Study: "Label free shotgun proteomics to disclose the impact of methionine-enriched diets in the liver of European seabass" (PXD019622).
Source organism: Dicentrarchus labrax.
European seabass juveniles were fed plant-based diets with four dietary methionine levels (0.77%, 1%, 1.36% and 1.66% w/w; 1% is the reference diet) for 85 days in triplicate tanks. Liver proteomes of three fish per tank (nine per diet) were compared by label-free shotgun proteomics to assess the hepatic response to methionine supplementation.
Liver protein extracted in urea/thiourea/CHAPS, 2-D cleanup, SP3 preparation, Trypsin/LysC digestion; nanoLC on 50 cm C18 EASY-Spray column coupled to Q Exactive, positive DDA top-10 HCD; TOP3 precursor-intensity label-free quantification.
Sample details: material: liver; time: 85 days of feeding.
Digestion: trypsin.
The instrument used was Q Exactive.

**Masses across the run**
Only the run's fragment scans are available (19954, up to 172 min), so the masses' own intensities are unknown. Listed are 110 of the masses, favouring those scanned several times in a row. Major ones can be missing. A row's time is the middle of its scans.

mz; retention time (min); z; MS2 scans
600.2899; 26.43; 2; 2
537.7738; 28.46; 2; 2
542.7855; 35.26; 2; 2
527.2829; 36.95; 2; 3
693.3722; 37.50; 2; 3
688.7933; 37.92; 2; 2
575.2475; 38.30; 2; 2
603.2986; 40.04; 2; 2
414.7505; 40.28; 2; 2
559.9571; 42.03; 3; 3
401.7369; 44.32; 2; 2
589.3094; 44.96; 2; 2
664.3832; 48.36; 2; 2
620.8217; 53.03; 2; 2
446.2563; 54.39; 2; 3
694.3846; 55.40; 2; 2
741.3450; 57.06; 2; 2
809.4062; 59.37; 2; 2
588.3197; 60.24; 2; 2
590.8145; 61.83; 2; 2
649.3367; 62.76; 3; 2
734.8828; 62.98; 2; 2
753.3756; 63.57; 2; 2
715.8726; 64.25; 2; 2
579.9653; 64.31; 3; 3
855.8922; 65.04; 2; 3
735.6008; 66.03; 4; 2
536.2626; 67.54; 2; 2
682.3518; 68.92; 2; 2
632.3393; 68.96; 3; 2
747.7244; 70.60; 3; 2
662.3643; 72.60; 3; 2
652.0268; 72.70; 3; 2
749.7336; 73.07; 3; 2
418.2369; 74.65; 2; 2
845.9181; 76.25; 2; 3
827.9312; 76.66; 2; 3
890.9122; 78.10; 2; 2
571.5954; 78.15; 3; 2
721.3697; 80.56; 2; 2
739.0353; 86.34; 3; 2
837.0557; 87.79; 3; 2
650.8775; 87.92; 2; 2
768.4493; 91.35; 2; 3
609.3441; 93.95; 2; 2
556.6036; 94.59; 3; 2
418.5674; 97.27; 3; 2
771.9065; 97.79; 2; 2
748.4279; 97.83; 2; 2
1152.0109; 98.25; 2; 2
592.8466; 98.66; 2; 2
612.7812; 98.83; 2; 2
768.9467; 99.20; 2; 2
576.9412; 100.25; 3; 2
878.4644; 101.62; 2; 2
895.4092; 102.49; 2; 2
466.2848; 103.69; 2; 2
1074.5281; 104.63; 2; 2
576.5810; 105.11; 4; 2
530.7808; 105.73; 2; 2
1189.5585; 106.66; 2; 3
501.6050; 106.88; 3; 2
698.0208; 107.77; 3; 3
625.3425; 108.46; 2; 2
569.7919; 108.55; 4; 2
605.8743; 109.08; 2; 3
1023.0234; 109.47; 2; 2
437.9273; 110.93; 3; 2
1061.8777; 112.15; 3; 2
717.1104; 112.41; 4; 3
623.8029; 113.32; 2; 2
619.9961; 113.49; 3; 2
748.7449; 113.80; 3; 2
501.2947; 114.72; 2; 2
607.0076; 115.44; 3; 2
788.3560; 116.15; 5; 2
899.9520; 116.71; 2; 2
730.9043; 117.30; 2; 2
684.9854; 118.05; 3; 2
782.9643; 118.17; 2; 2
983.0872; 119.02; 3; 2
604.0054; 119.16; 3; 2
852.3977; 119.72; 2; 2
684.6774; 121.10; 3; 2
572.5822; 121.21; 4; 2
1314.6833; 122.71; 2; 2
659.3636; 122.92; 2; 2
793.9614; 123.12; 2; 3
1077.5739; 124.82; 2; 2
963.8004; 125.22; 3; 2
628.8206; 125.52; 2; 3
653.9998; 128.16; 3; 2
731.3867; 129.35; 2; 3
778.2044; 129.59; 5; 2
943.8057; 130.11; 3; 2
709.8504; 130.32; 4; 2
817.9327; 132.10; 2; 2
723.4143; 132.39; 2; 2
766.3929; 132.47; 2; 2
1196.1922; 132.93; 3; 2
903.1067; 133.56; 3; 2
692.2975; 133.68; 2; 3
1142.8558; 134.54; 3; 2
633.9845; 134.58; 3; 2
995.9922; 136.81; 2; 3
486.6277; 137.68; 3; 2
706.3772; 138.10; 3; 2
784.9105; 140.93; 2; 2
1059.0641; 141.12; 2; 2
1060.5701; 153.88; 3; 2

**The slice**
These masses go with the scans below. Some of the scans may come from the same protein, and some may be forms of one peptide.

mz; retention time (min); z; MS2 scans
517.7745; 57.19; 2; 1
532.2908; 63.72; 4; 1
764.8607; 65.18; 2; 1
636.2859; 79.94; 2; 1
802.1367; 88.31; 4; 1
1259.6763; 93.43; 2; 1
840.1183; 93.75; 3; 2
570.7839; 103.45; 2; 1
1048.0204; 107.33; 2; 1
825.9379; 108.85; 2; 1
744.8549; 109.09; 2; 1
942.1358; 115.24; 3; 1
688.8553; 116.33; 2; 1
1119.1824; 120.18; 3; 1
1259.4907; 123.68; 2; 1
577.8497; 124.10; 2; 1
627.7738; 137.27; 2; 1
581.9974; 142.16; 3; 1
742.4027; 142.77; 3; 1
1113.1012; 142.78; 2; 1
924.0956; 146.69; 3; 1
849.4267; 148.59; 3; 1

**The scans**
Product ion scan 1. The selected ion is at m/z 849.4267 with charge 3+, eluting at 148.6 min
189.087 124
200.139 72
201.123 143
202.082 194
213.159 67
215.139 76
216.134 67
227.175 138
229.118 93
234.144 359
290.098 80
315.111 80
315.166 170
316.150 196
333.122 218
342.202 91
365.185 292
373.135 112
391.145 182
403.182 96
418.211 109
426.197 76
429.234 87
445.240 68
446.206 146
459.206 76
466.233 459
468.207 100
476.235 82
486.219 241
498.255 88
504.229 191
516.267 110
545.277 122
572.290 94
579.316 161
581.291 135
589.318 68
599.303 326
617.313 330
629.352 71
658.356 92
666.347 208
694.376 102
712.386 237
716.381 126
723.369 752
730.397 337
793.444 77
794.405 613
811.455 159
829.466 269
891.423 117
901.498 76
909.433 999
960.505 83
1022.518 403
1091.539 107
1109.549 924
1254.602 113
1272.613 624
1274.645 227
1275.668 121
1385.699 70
Peak assignments: y(2) at 234.144, y(3) at 365.185, y(4) at 466.233, y(5) at 579.316, y(6) at 666.347, y(7) at 723.369, y(8) at 794.405, y(9) at 909.433, y(10) at 1022.518, y(11) at 1109.549, y(12) at 1272.613, y(13) at 1385.699, b(2) at 189.087, b(4) at 391.145, b(5) at 504.229, b(6) at 617.313, b(7) at 730.397, b(8) at 829.466, b(9) at 960.505, y(2)-H2O at 216.134, y(9)-H2O at 891.423, y(11)-H2O at 1091.539, y(12)-H2O at 1254.602, b(4)-H2O at 373.135, b(5)-H2O at 486.219, b(6)-H2O at 599.303, b(7)-H2O at 712.386, b(8)-H2O at 811.455, a(5) at 476.235, a(6) at 589.318, int. SL at 201.123, int. SN at 202.082, int. LV at 213.159, int. LT at 215.139, int. LL at 227.175, int. DL at 229.118, int. SSD at 290.098, int. MSN-H2O at 315.111, int. SNL at 315.166, int. SDL at 316.150, int. MSN at 333.122, int. DLL at 342.202, int. SSDL at 403.182, int. SDLL at 429.234, int. MSNL at 446.206
Interpretation: TSSDLLLVMSNLYSLDAGSLTMSK
Match confidence: 0.99

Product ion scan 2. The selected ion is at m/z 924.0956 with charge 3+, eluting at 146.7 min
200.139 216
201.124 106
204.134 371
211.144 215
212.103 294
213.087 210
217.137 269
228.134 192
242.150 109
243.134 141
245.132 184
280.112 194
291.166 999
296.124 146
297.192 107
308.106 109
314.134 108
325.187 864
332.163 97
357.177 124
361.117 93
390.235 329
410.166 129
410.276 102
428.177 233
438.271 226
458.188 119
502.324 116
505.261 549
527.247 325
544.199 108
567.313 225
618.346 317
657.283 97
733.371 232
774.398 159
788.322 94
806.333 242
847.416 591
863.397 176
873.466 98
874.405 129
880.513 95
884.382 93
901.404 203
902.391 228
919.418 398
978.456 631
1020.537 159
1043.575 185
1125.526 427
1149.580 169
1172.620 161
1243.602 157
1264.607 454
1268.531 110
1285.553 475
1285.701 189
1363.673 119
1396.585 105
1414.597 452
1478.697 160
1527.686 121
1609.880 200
Peak assignments: y(2) at 204.134, y(3) at 291.166, y(4) at 390.235, y(5) at 505.261, y(6) at 618.346, y(7) at 733.371, y(8) at 847.416, y(9) at 978.456, y(10) at 1125.526, y(11) at 1285.553, y(12) at 1414.597, y(13) at 1527.686, b(2) at 245.132, b(3) at 332.163, b(8) at 806.333, b(9) at 919.418, b(12) at 1243.602, y(11)-NH3 at 1268.531, y(12)-H2O at 1396.585, b(8)-H2O at 788.322, b(9)-H2O at 901.404, b(9)-NH3 at 902.391, a(2) at 217.137, int. LN-CO at 200.139, int. LP at 211.144, int. LN at 228.134, int. IE at 243.134, int. C[Carbamidomethyl]F-CO at 280.112, int. C[Carbamidomethyl]F at 308.106, int. PLN at 325.187, int. NIE at 357.177, int. MND at 361.117, int. LPLN at 438.271, int. NDID at 458.188, int. PLNIE at 567.313
Interpretation: LMSANSSDLPLNIEC[Carbamidomethyl]FMNDIDVSGK
Match confidence: 0.99

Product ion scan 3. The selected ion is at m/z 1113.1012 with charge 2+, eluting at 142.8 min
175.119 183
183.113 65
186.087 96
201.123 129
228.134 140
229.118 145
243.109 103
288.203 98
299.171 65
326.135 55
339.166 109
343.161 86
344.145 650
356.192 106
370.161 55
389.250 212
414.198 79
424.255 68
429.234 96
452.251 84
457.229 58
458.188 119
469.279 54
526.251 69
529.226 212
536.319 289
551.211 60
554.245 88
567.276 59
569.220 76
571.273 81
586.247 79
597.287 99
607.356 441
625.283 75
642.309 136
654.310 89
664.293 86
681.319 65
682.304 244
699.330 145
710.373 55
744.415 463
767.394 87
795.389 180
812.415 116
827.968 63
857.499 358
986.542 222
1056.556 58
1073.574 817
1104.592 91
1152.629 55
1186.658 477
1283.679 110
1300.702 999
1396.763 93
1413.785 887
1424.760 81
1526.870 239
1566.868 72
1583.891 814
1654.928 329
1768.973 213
Peak assignments: y(1) at 175.119, y(2) at 288.203, y(3) at 389.250, y(4) at 536.319, y(5) at 607.356, y(6) at 744.415, y(7) at 857.499, y(8) at 986.542, y(9) at 1073.574, y(10) at 1186.658, y(11) at 1300.702, y(12) at 1413.785, y(13) at 1526.870, y(14) at 1583.891, y(15) at 1654.928, y(15)^2+ at 827.968, y(16) at 1768.973, y(19)^2+ at 1056.556, b(2) at 229.118, b(3) at 344.145, b(4) at 457.229, b(5) at 571.273, b(6) at 642.309, b(7) at 699.330, b(8) at 812.415, b(11) at 1152.629, y(11)-NH3 at 1283.679, y(12)-NH3 at 1396.763, y(14)-NH3 at 1566.868, b(3)-H2O at 326.135, b(5)-NH3 at 554.245, b(6)-NH3 at 625.283, b(7)-H2O at 681.319, b(7)-NH3 at 682.304, b(8)-NH3 at 795.389, a(2) at 201.123, a(4) at 429.234, p-NH3^2+ at 1104.592, int. NA at 186.087, int. LN at 228.134, int. NAG at 243.109, int. LNA at 299.171, int. DLN at 343.161, int. LNAG at 356.192, int. DLNA at 414.198, int. DDLN at 458.188
Interpretation: IDDLNAGLLNLSELHAFTLR
Match confidence: 0.99

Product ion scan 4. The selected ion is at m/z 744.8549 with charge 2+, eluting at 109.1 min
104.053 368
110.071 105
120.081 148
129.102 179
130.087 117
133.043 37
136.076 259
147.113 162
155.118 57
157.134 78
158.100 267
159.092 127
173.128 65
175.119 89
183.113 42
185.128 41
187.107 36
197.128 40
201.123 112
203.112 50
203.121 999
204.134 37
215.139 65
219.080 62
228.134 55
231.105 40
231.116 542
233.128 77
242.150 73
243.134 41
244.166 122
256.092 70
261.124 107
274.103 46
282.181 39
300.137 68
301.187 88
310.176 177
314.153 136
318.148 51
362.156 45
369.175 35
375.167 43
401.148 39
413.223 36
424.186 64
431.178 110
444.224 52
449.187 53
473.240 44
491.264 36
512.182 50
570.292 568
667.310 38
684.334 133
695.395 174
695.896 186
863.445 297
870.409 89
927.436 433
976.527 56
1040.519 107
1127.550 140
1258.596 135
Peak assignments: y(1) at 147.113, y(2) at 310.176, y(3) at 473.240, y(4) at 570.292, y(5) at 684.334, y(6) at 870.409, y(7) at 927.436, y(8) at 1040.519, y(9) at 1127.550, y(10) at 1258.596, b(2) at 231.116, b(3) at 362.156, b(4) at 449.187, y(1)-H2O at 129.102, y(1)-NH3 at 130.087, y(5)-NH3 at 667.310, b(4)-H2O at 431.178, a(2) at 203.121, int. SI-CO at 173.128, int. SI-H2O at 183.113, int. SI at 201.123, int. MS at 219.080, int. PY-CO at 233.128, int. PY at 261.124, int. VMS-H2O at 300.137, int. VMS at 318.148, int. NPY at 375.167, int. PYY at 424.186, int. SIGW at 444.224, imm(M) at 104.053, imm(Y) at 136.076, imm(W) at 159.092
Interpretation: MVMSIGWNPYYK
Match confidence: 0.99

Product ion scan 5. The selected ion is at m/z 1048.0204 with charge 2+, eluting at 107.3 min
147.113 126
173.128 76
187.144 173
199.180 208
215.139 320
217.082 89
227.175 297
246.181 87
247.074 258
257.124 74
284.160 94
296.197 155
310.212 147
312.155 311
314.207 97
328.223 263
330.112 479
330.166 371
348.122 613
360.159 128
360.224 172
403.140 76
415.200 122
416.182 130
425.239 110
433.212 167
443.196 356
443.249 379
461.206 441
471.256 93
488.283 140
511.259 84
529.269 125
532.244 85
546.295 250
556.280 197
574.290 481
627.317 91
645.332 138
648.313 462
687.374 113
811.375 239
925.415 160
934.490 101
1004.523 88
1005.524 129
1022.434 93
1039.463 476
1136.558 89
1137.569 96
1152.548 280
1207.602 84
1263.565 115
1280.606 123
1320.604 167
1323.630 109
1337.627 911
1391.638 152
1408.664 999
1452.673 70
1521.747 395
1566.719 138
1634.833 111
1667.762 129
Peak assignments: y(1) at 147.113, y(2) at 246.181, y(3) at 360.224, y(4) at 488.283, y(5) at 648.313, y(6) at 811.375, y(7) at 925.415, y(8) at 1039.463, y(9) at 1152.548, y(10) at 1280.606, y(11) at 1337.627, y(12) at 1408.664, y(13) at 1521.747, y(14) at 1634.833, b(2) at 247.074, b(3) at 348.122, b(4) at 461.206, b(5) at 574.290, b(6) at 687.374, y(4)-NH3 at 471.256, y(8)-NH3 at 1022.434, y(11)-NH3 at 1320.604, y(12)-NH3 at 1391.638, b(3)-H2O at 330.112, b(4)-H2O at 443.196, b(5)-H2O at 556.280, a(4) at 433.212, a(5) at 546.295, int. TL-CO at 187.144, int. LL-CO at 199.180, int. TL at 215.139, int. DT at 217.082, int. LL at 227.175, int. AGQ at 257.124, int. TLL-H2O at 310.212, int. DTL-H2O at 312.155, int. TLL at 328.223, int. DTL at 330.166, int. C[Carbamidomethyl]QN at 403.140, int. DTLL at 443.249
Interpretation: MDTLLIAGQINNYC[Carbamidomethyl]QNVK
Match confidence: 0.99

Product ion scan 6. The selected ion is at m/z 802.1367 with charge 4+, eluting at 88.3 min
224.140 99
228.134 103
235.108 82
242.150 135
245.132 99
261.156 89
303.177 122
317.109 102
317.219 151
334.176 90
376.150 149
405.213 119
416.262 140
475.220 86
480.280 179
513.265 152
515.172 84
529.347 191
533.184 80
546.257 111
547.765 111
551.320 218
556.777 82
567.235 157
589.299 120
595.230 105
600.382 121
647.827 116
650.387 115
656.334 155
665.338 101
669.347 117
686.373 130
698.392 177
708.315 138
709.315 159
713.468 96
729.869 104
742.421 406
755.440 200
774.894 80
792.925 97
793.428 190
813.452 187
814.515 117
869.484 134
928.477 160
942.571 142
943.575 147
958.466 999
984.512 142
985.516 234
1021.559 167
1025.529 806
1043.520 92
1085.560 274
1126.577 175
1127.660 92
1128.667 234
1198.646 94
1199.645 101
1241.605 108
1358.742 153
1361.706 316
Peak assignments: y(3) at 317.219, y(4) at 480.280, y(5) at 551.320, y(6) at 650.387, y(7) at 813.452, y(8) at 928.477, y(9) at 1025.529, y(9)^2+ at 513.265, y(10) at 1126.577, y(11) at 1241.605, b(2) at 228.134, b(6) at 686.373, b(12)^2+ at 665.338, b(6)-NH3 at 669.347, b(12)-H2O^2+ at 656.334, b(13)-H2O^2+ at 729.869, int. SGGD at 317.109, int. YVA at 334.176, int. PDY at 376.150, int. AYVA at 405.213, int. PDYV at 475.220, int. PDYVA at 546.257, int. PDYVAY at 709.315
Interpretation: QVIAHHPMQSISFASGGDTDTPDYVAYVAK
Match confidence: 0.90

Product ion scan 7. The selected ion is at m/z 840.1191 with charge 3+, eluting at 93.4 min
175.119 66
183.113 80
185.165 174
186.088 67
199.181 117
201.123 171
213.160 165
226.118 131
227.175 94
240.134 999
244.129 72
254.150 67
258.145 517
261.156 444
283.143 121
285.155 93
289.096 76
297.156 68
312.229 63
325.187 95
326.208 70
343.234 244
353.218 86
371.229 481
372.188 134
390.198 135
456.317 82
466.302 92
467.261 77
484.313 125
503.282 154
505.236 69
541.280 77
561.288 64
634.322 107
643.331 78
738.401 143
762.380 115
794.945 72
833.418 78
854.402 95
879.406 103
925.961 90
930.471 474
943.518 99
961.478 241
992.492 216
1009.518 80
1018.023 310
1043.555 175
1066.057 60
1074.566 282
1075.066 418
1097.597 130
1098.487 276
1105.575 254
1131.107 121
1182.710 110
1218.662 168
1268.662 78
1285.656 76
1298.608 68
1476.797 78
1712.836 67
Peak assignments: y(2) at 261.156, y(3) at 390.198, y(4) at 503.282, y(5) at 634.322, y(7) at 762.380, y(8) at 833.418, y(9) at 930.471, y(10) at 1043.555, y(17)^2+ at 925.961, y(18)^2+ at 961.478, y(19)^2+ at 1018.023, y(20)^2+ at 1074.566, y(21)^2+ at 1131.107, b(3) at 258.145, b(4) at 371.229, b(5) at 484.313, b(14)^2+ at 738.401, b(15)^2+ at 794.945, y(2)-NH3 at 244.129, y(3)-H2O at 372.188, y(19)-NH3^2+ at 1009.518, y(20)-NH3^2+ at 1066.057, b(3)-H2O at 240.134, b(4)-H2O at 353.218, b(5)-H2O at 466.302, a(4) at 343.234, a(5) at 456.317, int. TV-H2O at 183.113, int. VI-CO at 185.165, int. AN at 186.088, int. II-CO at 199.181, int. TV at 201.123, int. VI at 213.160, int. PAG at 226.118, int. II at 227.175, int. PAGA at 297.156, int. PAGAML at 541.280, y(20)^2+ isotope at 1075.066
Interpretation: GTVIIIANHGDRIDIPAGAMLENK
Match confidence: 0.99

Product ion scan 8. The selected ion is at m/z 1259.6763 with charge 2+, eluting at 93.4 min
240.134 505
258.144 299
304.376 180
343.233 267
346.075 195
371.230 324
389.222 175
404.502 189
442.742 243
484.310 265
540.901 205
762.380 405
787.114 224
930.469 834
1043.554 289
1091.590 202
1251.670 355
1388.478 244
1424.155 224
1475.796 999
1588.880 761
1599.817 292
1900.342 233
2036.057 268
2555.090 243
Same neutral mass as scan 7, in a different charge state and at about the same time. Recurring here: that scan's b(3), b(4), b(5), y(7), y(9) and y(10).
Peak assignments: y(7) at 762.380, y(9) at 930.469, y(10) at 1043.554, y(15) at 1599.817, b(3) at 258.144, b(4) at 371.230, b(5) at 484.310, b(11) at 1091.590, b(14) at 1475.796, b(15) at 1588.880, b(3)-H2O at 240.134, a(4) at 343.233
Interpretation: GTVIIIANHGDRIDIPAGAMLENK
Match confidence: 0.90

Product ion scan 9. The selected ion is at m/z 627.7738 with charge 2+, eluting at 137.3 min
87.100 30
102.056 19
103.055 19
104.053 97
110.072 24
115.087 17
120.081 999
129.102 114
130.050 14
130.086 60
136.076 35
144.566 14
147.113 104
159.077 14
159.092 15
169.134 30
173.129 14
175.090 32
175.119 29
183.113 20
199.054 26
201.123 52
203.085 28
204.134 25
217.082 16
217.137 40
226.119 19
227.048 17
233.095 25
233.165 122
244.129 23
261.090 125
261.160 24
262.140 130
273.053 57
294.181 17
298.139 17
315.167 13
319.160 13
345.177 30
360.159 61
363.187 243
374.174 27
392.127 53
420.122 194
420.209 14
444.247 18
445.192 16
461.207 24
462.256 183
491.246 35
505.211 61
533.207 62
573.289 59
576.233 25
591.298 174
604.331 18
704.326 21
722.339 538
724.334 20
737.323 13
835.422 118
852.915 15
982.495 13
Peak assignments: y(1) at 147.113, y(2) at 262.140, y(3) at 363.187, y(4) at 462.256, y(5) at 591.298, y(6) at 722.339, y(7) at 835.422, y(8) at 982.495, b(2) at 273.053, b(3) at 420.122, b(4) at 533.207, y(1)-H2O at 129.102, y(1)-NH3 at 130.086, y(2)-H2O at 244.129, y(3)-H2O at 345.177, y(4)-H2O at 444.247, y(5)-H2O at 573.289, y(6)-H2O at 704.326, a(3) at 392.127, a(4) at 505.211, int. VT-CO at 173.129, int. VT-H2O at 183.113, int. VT at 201.123, int. TD at 217.082, int. ME-CO at 233.095, int. FI-CO at 233.165, int. ME at 261.090, int. FI at 261.160, int. MEV at 360.159, int. IME at 374.174, int. EVTD at 445.192, int. MEVT at 461.207, imm(E) at 102.056, imm(M) at 104.053, imm(F) at 120.081
Interpretation: C[Pyro-carbamidomethyl]EFIMEVTDK
Match confidence: 0.75

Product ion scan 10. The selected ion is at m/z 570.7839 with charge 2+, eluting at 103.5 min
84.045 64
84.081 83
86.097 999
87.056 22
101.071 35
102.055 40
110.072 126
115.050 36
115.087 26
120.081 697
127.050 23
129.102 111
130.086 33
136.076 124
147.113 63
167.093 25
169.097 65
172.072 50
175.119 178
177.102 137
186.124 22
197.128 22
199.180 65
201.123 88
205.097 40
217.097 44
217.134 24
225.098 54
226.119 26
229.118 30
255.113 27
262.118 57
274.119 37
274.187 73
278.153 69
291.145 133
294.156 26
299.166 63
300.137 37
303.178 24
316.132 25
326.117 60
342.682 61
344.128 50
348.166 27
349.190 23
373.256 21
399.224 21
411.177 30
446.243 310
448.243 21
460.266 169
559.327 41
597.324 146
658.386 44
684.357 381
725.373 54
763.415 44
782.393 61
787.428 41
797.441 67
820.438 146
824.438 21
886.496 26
Peak assignments: y(1) at 175.119, y(3) at 303.178, y(6) at 725.373, y(7) at 782.393, a(1) at 87.056, imm(Q-NH3) at 84.045, imm(Q) at 101.071, imm(F) at 120.081
Interpretation: NPFGQFFGAR
Match confidence: 0.98

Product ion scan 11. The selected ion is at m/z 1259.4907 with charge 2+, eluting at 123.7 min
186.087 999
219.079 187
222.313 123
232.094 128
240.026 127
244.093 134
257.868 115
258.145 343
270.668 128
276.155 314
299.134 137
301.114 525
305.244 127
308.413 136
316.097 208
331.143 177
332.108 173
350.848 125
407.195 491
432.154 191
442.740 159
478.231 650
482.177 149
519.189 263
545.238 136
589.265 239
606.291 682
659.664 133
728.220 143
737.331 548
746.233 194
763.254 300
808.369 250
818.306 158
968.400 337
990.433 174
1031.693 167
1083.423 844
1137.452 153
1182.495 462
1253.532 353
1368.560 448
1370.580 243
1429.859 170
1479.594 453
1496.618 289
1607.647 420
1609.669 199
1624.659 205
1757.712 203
Peak assignments: y(2) at 276.155, y(3) at 407.195, y(4) at 478.231, y(5) at 606.291, y(6) at 737.331, y(7) at 808.369, y(8) at 968.400, y(9) at 1083.423, y(10) at 1182.495, y(11) at 1253.532, y(12) at 1368.560, y(13) at 1496.618, b(2) at 186.087, b(3) at 301.114, b(4) at 432.154, b(5) at 519.189, b(7) at 763.254, y(2)-H2O at 258.145, y(5)-NH3 at 589.265, y(13)-NH3 at 1479.594, y(14)-NH3 at 1607.647, b(7)-NH3 at 746.233, int. MS at 219.079, int. QD at 244.093, int. AMQ at 331.143, int. SDE at 332.108
Interpretation: NADMSDEMQQDAVDC[Carbamidomethyl]AMQAMEK
Match confidence: 0.99

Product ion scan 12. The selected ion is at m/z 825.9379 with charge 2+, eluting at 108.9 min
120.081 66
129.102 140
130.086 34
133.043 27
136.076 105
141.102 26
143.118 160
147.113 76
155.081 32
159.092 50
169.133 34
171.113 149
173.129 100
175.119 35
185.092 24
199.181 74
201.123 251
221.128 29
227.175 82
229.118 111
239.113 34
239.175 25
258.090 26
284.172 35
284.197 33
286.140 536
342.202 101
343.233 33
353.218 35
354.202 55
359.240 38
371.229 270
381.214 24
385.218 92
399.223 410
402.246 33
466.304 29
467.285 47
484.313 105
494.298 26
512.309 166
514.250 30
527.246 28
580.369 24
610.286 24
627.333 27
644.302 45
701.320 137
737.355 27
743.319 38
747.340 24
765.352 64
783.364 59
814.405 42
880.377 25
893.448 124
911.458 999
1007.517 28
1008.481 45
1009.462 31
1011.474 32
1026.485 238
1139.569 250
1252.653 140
Peak assignments: y(1) at 147.113, y(2) at 284.172, y(3) at 385.218, y(6) at 644.302, y(7) at 701.320, y(8) at 814.405, y(9) at 911.458, y(10) at 1026.485, y(11) at 1139.569, y(12) at 1252.653, b(2) at 171.113, b(3) at 286.140, b(4) at 399.223, b(5) at 512.309, y(1)-H2O at 129.102, y(1)-NH3 at 130.086, y(9)-H2O at 893.448, y(10)-H2O at 1008.481, y(10)-NH3 at 1009.462, b(4)-H2O at 381.214, b(5)-H2O at 494.298, a(2) at 143.118, a(4) at 371.229, a(5) at 484.313, int. II-CO at 199.181, int. LD-CO at 201.123, int. II at 227.175, int. LD at 229.118, int. TH at 239.113, int. LDI at 342.202, int. PLGGSD at 527.246
Interpretation: GLDIILDPLGGSDTHK
Match confidence: 0.99

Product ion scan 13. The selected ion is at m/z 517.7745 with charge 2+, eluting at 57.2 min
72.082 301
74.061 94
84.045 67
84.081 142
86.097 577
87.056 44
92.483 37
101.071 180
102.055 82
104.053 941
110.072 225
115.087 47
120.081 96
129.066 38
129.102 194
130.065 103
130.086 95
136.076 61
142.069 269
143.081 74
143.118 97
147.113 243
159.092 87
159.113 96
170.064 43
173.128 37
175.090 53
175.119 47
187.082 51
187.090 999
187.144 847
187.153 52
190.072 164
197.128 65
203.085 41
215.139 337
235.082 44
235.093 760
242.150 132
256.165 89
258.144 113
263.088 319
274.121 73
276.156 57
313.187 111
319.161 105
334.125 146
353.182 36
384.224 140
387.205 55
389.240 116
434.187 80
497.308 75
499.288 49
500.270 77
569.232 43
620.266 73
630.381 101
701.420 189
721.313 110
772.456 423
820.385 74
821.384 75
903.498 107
Peak assignments: nothing assigned
Interpretation: unassigned

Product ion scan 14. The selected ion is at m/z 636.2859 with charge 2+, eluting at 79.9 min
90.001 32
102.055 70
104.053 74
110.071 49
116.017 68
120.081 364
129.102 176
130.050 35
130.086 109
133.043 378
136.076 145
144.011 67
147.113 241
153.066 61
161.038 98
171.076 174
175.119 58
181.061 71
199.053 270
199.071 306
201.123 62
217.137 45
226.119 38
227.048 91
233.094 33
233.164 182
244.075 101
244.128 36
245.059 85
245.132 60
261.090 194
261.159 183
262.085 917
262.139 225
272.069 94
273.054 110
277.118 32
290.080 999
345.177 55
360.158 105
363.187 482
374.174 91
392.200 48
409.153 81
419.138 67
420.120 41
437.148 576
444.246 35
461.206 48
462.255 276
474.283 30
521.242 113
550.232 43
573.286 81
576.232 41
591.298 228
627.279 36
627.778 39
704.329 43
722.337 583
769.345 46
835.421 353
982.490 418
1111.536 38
Peak assignments: y(1) at 147.113, y(2) at 262.139, y(3) at 363.187, y(4) at 462.255, y(5) at 591.298, y(6) at 722.337, y(7) at 835.421, y(8) at 982.490, y(9) at 1111.536, b(2) at 290.080, b(3) at 437.148, b(4) at 550.232, y(1)-H2O at 129.102, y(1)-NH3 at 130.086, y(2)-H2O at 244.128, y(3)-H2O at 345.177, y(4)-H2O at 444.246, y(5)-H2O at 573.286, y(6)-H2O at 704.329, b(2)-H2O at 272.069, b(3)-H2O at 419.138, a(1) at 133.043, a(2) at 262.085, a(3) at 409.153, p-H2O^2+ at 627.279, int. VT at 201.123, int. IM-CO at 217.137, int. ME-CO at 233.094, int. FI-CO at 233.164, int. IM at 245.132, int. ME at 261.090, int. FI at 261.159, int. EF at 277.118, int. MEV at 360.158, int. IME at 374.174, int. FIM at 392.200, int. MEVT at 461.206, int. EFIM at 521.242, imm(E) at 102.055, imm(M) at 104.053, imm(F) at 120.081, p-H2O^2+ isotope at 627.778
Interpretation: C[Carbamidomethyl]EFIMEVTDK
Match confidence: 0.99

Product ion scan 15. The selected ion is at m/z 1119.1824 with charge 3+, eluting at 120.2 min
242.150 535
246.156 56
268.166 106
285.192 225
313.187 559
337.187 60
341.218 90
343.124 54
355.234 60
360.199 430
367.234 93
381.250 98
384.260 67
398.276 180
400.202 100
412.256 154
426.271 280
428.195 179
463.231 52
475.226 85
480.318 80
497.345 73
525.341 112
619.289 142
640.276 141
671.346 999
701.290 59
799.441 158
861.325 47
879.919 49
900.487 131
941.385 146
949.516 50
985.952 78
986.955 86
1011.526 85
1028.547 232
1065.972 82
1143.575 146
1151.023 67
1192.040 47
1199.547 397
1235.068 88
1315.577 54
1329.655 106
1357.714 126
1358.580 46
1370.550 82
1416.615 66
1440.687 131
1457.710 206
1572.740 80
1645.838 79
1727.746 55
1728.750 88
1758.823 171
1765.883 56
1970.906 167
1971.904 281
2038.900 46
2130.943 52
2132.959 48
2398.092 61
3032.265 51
Peak assignments: y(2) at 246.156, y(3) at 360.199, y(4) at 475.226, y(6) at 671.346, y(7) at 799.441, y(8) at 900.487, y(9) at 1028.547, y(10) at 1143.575, y(11) at 1329.655, y(12) at 1457.710, y(13) at 1572.740, y(14) at 1758.823, y(14)^2+ at 879.919, y(16) at 1970.906, y(16)^2+ at 985.952, y(17) at 2130.943, y(17)^2+ at 1065.972, y(19)^2+ at 1151.023, y(20) at 2398.092, y(20)^2+ at 1199.547, y(21)^2+ at 1235.068, b(3) at 242.150, b(4) at 313.187, b(5) at 426.271, b(6) at 525.341, y(9)-NH3 at 1011.526, y(12)-NH3 at 1440.687, a(4) at 285.192, a(5) at 398.276, a(6) at 497.345, int. PGL at 268.166, int. GALV at 341.218, int. LGAL at 355.234, int. PGLC[Carbamidomethyl] at 428.195, int. PGLC[Carbamidomethyl]PD at 640.276, y(16) isotope at 1971.904
Interpretation: ALGALVDSC[Carbamidomethyl]APGLC[Carbamidomethyl]PDWDQWDQTKPVDNAR
Match confidence: 0.99

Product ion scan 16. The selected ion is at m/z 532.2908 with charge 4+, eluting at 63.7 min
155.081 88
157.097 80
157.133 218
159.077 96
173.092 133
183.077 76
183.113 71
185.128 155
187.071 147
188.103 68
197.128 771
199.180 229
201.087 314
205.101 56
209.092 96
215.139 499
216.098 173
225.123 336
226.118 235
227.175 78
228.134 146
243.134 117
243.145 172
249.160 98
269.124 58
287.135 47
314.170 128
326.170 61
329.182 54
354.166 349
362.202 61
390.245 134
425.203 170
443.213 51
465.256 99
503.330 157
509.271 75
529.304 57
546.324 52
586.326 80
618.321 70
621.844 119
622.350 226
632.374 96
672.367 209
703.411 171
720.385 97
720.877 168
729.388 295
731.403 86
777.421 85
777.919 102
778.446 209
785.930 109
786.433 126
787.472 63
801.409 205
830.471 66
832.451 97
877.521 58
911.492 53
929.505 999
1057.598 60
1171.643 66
Peak assignments: y(3) at 390.245, y(4) at 503.330, y(5) at 632.374, y(6) at 703.411, y(7) at 832.451, y(8) at 929.505, y(8)^2+ at 465.256, y(9) at 1057.598, y(9)^2+ at 529.304, y(10) at 1171.643, y(10)^2+ at 586.326, y(11)^2+ at 621.844, y(12)^2+ at 672.367, y(13)^2+ at 729.388, y(14)^2+ at 785.930, b(2) at 243.134, b(4) at 443.213, y(8)-H2O at 911.492, y(13)-H2O^2+ at 720.385, y(13)-NH3^2+ at 720.877, y(14)-NH3^2+ at 777.421, b(2)-H2O at 225.123, b(3)-H2O at 354.166, b(4)-H2O at 425.203, a(2) at 215.139, int. TA-H2O at 155.081, int. AL-CO at 157.133, int. TA at 173.092, int. EA-H2O at 183.077, int. AL at 185.128, int. NT-CO at 188.103, int. LL-CO at 199.180, int. EA at 201.087, int. NT at 216.098, int. LL at 227.175, int. LN at 228.134, int. NK at 243.145, int. NTA-H2O at 269.124, int. NTA at 287.135, int. LEA at 314.170, int. LNT at 329.182, y(14)-NH3^2+ isotope at 777.919, y(14)^2+ isotope at 786.433
Interpretation: ELEALLNTANKPEAEISRK
Match confidence: 0.99

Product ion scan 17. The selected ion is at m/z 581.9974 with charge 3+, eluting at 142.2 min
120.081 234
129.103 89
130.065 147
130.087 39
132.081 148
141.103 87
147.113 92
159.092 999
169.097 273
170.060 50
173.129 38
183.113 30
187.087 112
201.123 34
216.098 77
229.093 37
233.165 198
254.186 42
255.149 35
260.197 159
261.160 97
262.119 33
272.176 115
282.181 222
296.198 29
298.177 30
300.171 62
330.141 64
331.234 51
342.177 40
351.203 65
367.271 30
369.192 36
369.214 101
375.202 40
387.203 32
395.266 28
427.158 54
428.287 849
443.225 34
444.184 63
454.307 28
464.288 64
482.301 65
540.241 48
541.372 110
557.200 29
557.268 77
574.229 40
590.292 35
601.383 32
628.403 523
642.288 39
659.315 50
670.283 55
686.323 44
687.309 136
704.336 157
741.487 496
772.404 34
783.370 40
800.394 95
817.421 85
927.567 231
Peak assignments: y(1) at 147.113, y(2) at 260.197, y(3) at 331.234, y(4) at 428.287, y(5) at 541.372, y(6) at 628.403, y(7) at 741.487, y(8) at 927.567, y(8)^2+ at 464.288, b(2) at 261.160, b(3) at 375.202, b(5) at 590.292, b(6) at 704.336, b(7) at 817.421, y(1)-H2O at 129.103, y(1)-NH3 at 130.087, b(6)-H2O at 686.323, b(6)-NH3 at 687.309, b(7)-NH3 at 800.394, a(2) at 233.165, int. PA-CO at 141.103, int. PA at 169.097, int. IS-CO at 173.129, int. IS-H2O at 183.113, int. IS at 201.123, int. NT at 216.098, int. NN at 229.093, int. FN at 262.119, int. LW-CO at 272.176, int. LPA at 282.181, int. SLP at 298.177, int. LW at 300.171, int. NTN at 330.141, int. NNL at 342.177, int. WIS-H2O at 369.192, int. SLPA at 369.214, int. WIS at 387.203, int. LPAI at 395.266, int. TNNL at 443.225, int. NTNN at 444.184, imm(F) at 120.081, imm(W) at 159.092
Interpretation: IFNTNNLWISLPAIK
Match confidence: 0.99

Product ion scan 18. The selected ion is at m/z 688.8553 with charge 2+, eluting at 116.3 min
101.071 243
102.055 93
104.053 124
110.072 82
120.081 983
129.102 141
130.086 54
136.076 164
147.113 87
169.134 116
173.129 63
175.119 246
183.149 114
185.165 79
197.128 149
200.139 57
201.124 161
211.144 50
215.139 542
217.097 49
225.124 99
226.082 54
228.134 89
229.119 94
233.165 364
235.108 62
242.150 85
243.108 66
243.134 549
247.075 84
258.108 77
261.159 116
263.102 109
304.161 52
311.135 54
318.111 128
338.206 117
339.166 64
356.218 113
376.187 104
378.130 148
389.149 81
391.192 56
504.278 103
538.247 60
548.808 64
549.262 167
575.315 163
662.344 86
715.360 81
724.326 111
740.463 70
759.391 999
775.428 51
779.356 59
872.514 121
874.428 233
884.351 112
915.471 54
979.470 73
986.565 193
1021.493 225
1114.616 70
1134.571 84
Peak assignments: y(1) at 175.119, y(2) at 304.161, y(5) at 549.262, y(6) at 662.344, y(8) at 874.428, y(9) at 1021.493, y(10) at 1134.571, b(2) at 243.134, b(3) at 356.218, b(6) at 715.360, b(2)-H2O at 225.124, b(3)-H2O at 338.206, a(1) at 102.055, a(2) at 215.139, int. PL-CO at 183.149, int. PL at 211.144, int. FD-CO at 235.108, int. FD at 263.102, int. LFD at 376.187, imm(F) at 120.081
Interpretation: ELLFDPLGSTER
Match confidence: 0.99
Likely also present: FLQNLALALSER, charge 2, m/z 687.89; its peaks: b(2) at 261.159, y(3) at 391.192, y(4) at 504.278, y(5) at 575.315, y(8) at 872.514, y(9) at 986.565, y(10) at 1114.616

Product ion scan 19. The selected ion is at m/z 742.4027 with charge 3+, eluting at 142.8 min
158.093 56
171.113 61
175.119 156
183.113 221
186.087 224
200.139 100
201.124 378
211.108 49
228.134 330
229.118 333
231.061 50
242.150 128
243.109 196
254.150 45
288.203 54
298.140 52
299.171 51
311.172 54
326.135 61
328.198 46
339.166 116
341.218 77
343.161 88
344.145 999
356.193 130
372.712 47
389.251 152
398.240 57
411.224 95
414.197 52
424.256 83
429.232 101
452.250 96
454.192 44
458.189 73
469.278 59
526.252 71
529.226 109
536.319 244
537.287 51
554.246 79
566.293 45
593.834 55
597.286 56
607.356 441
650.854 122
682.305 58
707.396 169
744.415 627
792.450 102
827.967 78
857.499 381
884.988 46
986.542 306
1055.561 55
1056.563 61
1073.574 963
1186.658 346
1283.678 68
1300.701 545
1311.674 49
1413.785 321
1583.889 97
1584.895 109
The same neutral mass as scan 3, at another charge and at about the same time. The peaks in common include scan 3's y(8), y(9), y(10), y(11), y(12), y(14), y(15)^2+ and y(19)^2+.
Peak assignments: y(1) at 175.119, y(2) at 288.203, y(3) at 389.251, y(4) at 536.319, y(5) at 607.356, y(6) at 744.415, y(6)^2+ at 372.712, y(7) at 857.499, y(8) at 986.542, y(9) at 1073.574, y(9)^2+ at 537.287, y(10) at 1186.658, y(10)^2+ at 593.834, y(11) at 1300.701, y(11)^2+ at 650.854, y(12) at 1413.785, y(12)^2+ at 707.396, y(14) at 1583.889, y(14)^2+ at 792.450, y(15)^2+ at 827.967, y(16)^2+ at 884.988, y(19)^2+ at 1056.563, b(2) at 229.118, b(3) at 344.145, y(1)-NH3 at 158.093, y(9)-H2O at 1055.561, y(11)-NH3 at 1283.678, b(2)-H2O at 211.108, b(3)-H2O at 326.135, b(5)-NH3 at 554.246, b(7)-NH3 at 682.305, a(2) at 201.124, int. GL at 171.113, int. NA at 186.087, int. LN-CO at 200.139, int. LN at 228.134, int. DD at 231.061, int. AGL at 242.150, int. NAG at 243.109, int. LNA at 299.171, int. LLN at 341.218, int. DLN at 343.161, int. LNAG at 356.193, int. GLLN at 398.240, int. DLNA at 414.197, int. DDLN at 458.189, y(14) isotope at 1584.895
Interpretation: IDDLNAGLLNLSELHAFTLR
Match confidence: 0.99

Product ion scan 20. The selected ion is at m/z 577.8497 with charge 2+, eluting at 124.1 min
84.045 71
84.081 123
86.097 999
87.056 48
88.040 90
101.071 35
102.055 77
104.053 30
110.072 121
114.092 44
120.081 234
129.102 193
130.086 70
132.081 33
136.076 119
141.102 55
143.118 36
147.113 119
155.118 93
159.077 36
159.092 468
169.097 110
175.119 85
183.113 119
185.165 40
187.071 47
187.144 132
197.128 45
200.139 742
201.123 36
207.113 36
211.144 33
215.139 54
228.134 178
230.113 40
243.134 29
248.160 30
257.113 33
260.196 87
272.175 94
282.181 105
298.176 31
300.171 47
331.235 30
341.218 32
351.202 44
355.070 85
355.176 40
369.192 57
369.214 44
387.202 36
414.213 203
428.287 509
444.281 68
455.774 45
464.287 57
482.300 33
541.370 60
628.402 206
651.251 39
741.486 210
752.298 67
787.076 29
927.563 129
Compared with scan 17, this peptide measures about 589.29 Da lighter. The peaks in common include scan 17's y(2), y(3), y(4), y(5), y(6), y(7), y(8) and y(8)^2+. Shifted by that mass: scan 17's b(7) to 228.134 (b(2) here).
Peak assignments: y(1) at 147.113, y(2) at 260.196, y(3) at 331.235, y(4) at 428.287, y(5) at 541.370, y(6) at 628.402, y(7) at 741.486, y(8) at 927.563, y(8)^2+ at 464.287, b(2) at 228.134, b(3) at 414.213, y(1)-H2O at 129.102, y(1)-NH3 at 130.086, y(8)-NH3^2+ at 455.774, a(1) at 87.056, a(2) at 200.139, int. PA-CO at 141.102, int. PA at 169.097, int. IS-H2O at 183.113, int. IS at 201.123, int. LP at 211.144, int. LW-CO at 272.175, int. LPA at 282.181, int. SLP at 298.176, int. LW at 300.171, int. WIS-H2O at 369.192, int. SLPA at 369.214, int. WIS at 387.202, imm(K-NH3) at 84.081, imm(L/I) at 86.097, imm(W) at 159.092
Interpretation: NLWISLPAIK
Match confidence: 0.99

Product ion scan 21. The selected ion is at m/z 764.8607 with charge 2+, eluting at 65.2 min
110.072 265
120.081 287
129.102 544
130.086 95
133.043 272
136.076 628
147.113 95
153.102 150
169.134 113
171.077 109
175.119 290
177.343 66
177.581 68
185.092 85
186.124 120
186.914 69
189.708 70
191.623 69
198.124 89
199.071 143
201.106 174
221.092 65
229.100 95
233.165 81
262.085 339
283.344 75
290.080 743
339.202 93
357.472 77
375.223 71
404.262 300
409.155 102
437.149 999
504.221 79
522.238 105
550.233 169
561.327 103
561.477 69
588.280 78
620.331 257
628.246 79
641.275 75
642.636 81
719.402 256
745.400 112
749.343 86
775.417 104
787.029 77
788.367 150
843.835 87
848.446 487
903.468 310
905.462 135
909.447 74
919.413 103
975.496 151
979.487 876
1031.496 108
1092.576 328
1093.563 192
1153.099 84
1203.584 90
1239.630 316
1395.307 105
Against scan 14, this peptide measures about 257.15 Da heavier. The peaks in common include that scan's b(2), b(3) and b(4). Shifted by that mass: that scan's y(1) to 404.262 (y(3) here), y(3) to 620.331 (y(5) here), y(4) to 719.402 (y(6) here), y(5) to 848.446 (y(7) here), y(6) to 979.487 (y(8) here).
Peak assignments: y(1) at 175.119, y(3) at 404.262, y(5) at 620.331, y(6) at 719.402, y(7) at 848.446, y(8) at 979.487, y(9) at 1092.576, y(10) at 1239.630, b(2) at 290.080, b(3) at 437.149, b(4) at 550.233, a(1) at 133.043, a(2) at 262.085, a(3) at 409.155, a(4) at 522.238, imm(F) at 120.081
Interpretation: C[Carbamidomethyl]EFIMEVTDKTR
Match confidence: 0.99

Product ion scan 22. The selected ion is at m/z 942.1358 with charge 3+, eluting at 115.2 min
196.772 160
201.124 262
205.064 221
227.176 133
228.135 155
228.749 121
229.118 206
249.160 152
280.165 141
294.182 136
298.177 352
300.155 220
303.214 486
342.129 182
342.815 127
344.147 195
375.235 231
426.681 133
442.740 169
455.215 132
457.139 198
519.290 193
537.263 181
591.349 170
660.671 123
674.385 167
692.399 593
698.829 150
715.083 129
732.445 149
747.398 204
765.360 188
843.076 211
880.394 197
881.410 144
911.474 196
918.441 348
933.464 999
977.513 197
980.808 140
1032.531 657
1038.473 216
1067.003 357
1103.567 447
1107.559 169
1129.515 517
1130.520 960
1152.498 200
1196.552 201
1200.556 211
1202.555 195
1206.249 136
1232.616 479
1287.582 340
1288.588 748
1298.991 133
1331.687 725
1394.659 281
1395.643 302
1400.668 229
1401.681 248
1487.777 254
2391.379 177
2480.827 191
Peak assignments: y(2) at 303.214, y(4) at 519.290, y(6) at 747.398, y(8) at 933.464, y(9) at 1032.531, y(10) at 1103.567, y(11) at 1232.616, y(12) at 1331.687, y(14) at 1487.777, y(20)^2+ at 1067.003, y(24)^3+ at 843.076, b(3) at 298.177, b(6) at 591.349, b(7) at 692.399, b(10) at 977.513, b(14) at 1394.659, b(3)-H2O at 280.165, b(7)-H2O at 674.385, int. AGV at 228.135, int. PPV at 294.182, int. VEA at 300.155
Interpretation: LPSPPVTPGMEC[Carbamidomethyl]AGVVEAVGEEVTDRK
Match confidence: 0.98

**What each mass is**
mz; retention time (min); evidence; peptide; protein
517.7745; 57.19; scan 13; unassigned; -
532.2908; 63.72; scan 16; ELEALLNTANKPEAEISRK; UTP--glucose-1-phosphate uridylyltransferase (A0A8P4GLJ1)
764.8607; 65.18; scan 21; C[Carbamidomethyl]EFIMEVTDKTR; UTP--glucose-1-phosphate uridylyltransferase (A0A8P4GLJ1)
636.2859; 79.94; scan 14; C[Carbamidomethyl]EFIMEVTDK; UTP--glucose-1-phosphate uridylyltransferase (A0A8P4GLJ1)
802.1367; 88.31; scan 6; QVIAHHPMQSISFASGGDTDTPDYVAYVAK; shc2
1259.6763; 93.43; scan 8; GTVIIIANHGDRIDIPAGAMLENK; UTP--glucose-1-phosphate uridylyltransferase (A0A8P4GLJ1)
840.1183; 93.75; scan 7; GTVIIIANHGDRIDIPAGAMLENK; UTP--glucose-1-phosphate uridylyltransferase (A0A8P4GLJ1)
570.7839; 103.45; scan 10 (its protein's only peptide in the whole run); NPFGQFFGAR; dnajb1b (rests on one peptide)
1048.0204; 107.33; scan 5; MDTLLIAGQINNYC[Carbamidomethyl]QNVK; EIF3H
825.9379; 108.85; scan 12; GLDIILDPLGGSDTHK; vat1
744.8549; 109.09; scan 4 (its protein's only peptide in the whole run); MVMSIGWNPYYK; rfk (rests on one peptide)
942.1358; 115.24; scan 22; LPSPPVTPGMEC[Carbamidomethyl]AGVVEAVGEEVTDRK; vat1
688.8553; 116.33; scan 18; ELLFDPLGSTER; zc3h7bb
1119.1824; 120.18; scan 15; ALGALVDSC[Carbamidomethyl]APGLC[Carbamidomethyl]PDWDQWDQTKPVDNAR; Calponin-homology (CH) domain-containing protein (A0A8C4I1L6)
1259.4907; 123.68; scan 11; NADMSDEMQQDAVDC[Carbamidomethyl]AMQAMEK; a variant or close relative of dynll1
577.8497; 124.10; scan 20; NLWISLPAIK; UTP--glucose-1-phosphate uridylyltransferase (A0A8P4GLJ1)
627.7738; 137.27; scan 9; C[Pyro-carbamidomethyl]EFIMEVTDK (uncertain); UTP--glucose-1-phosphate uridylyltransferase (A0A8P4GLJ1), if the peptide is right
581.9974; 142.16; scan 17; IFNTNNLWISLPAIK; UTP--glucose-1-phosphate uridylyltransferase (A0A8P4GLJ1)
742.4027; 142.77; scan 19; IDDLNAGLLNLSELHAFTLR; MN-Alpha2 (A0A1L6V006)
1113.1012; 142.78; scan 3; IDDLNAGLLNLSELHAFTLR; MN-Alpha2 (A0A1L6V006)
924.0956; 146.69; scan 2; LMSANSSDLPLNIEC[Carbamidomethyl]FMNDIDVSGK; hspa4a
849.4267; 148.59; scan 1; TSSDLLLVMSNLYSLDAGSLTMSK; UTP--glucose-1-phosphate uridylyltransferase (A0A8P4GLJ1)

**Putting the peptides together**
- Scans 1, 7, 8, 14, 16, 17, 20 and 21: 7 peptides of UTP--glucose-1-phosphate uridylyltransferase (LOC127355046, A0A8P4GLJ1). These scans cover residues 31-49, 272-283, 322-336, 393-416 and 470-493 of its 504 residues. Scan 9 may belong here too.
- Scans 12 and 22: 2 peptides of Vesicle amine transport 1 (vat1, A0A8C4HM03). These scans cover residues 116-142 and 269-284 of its 469 residues.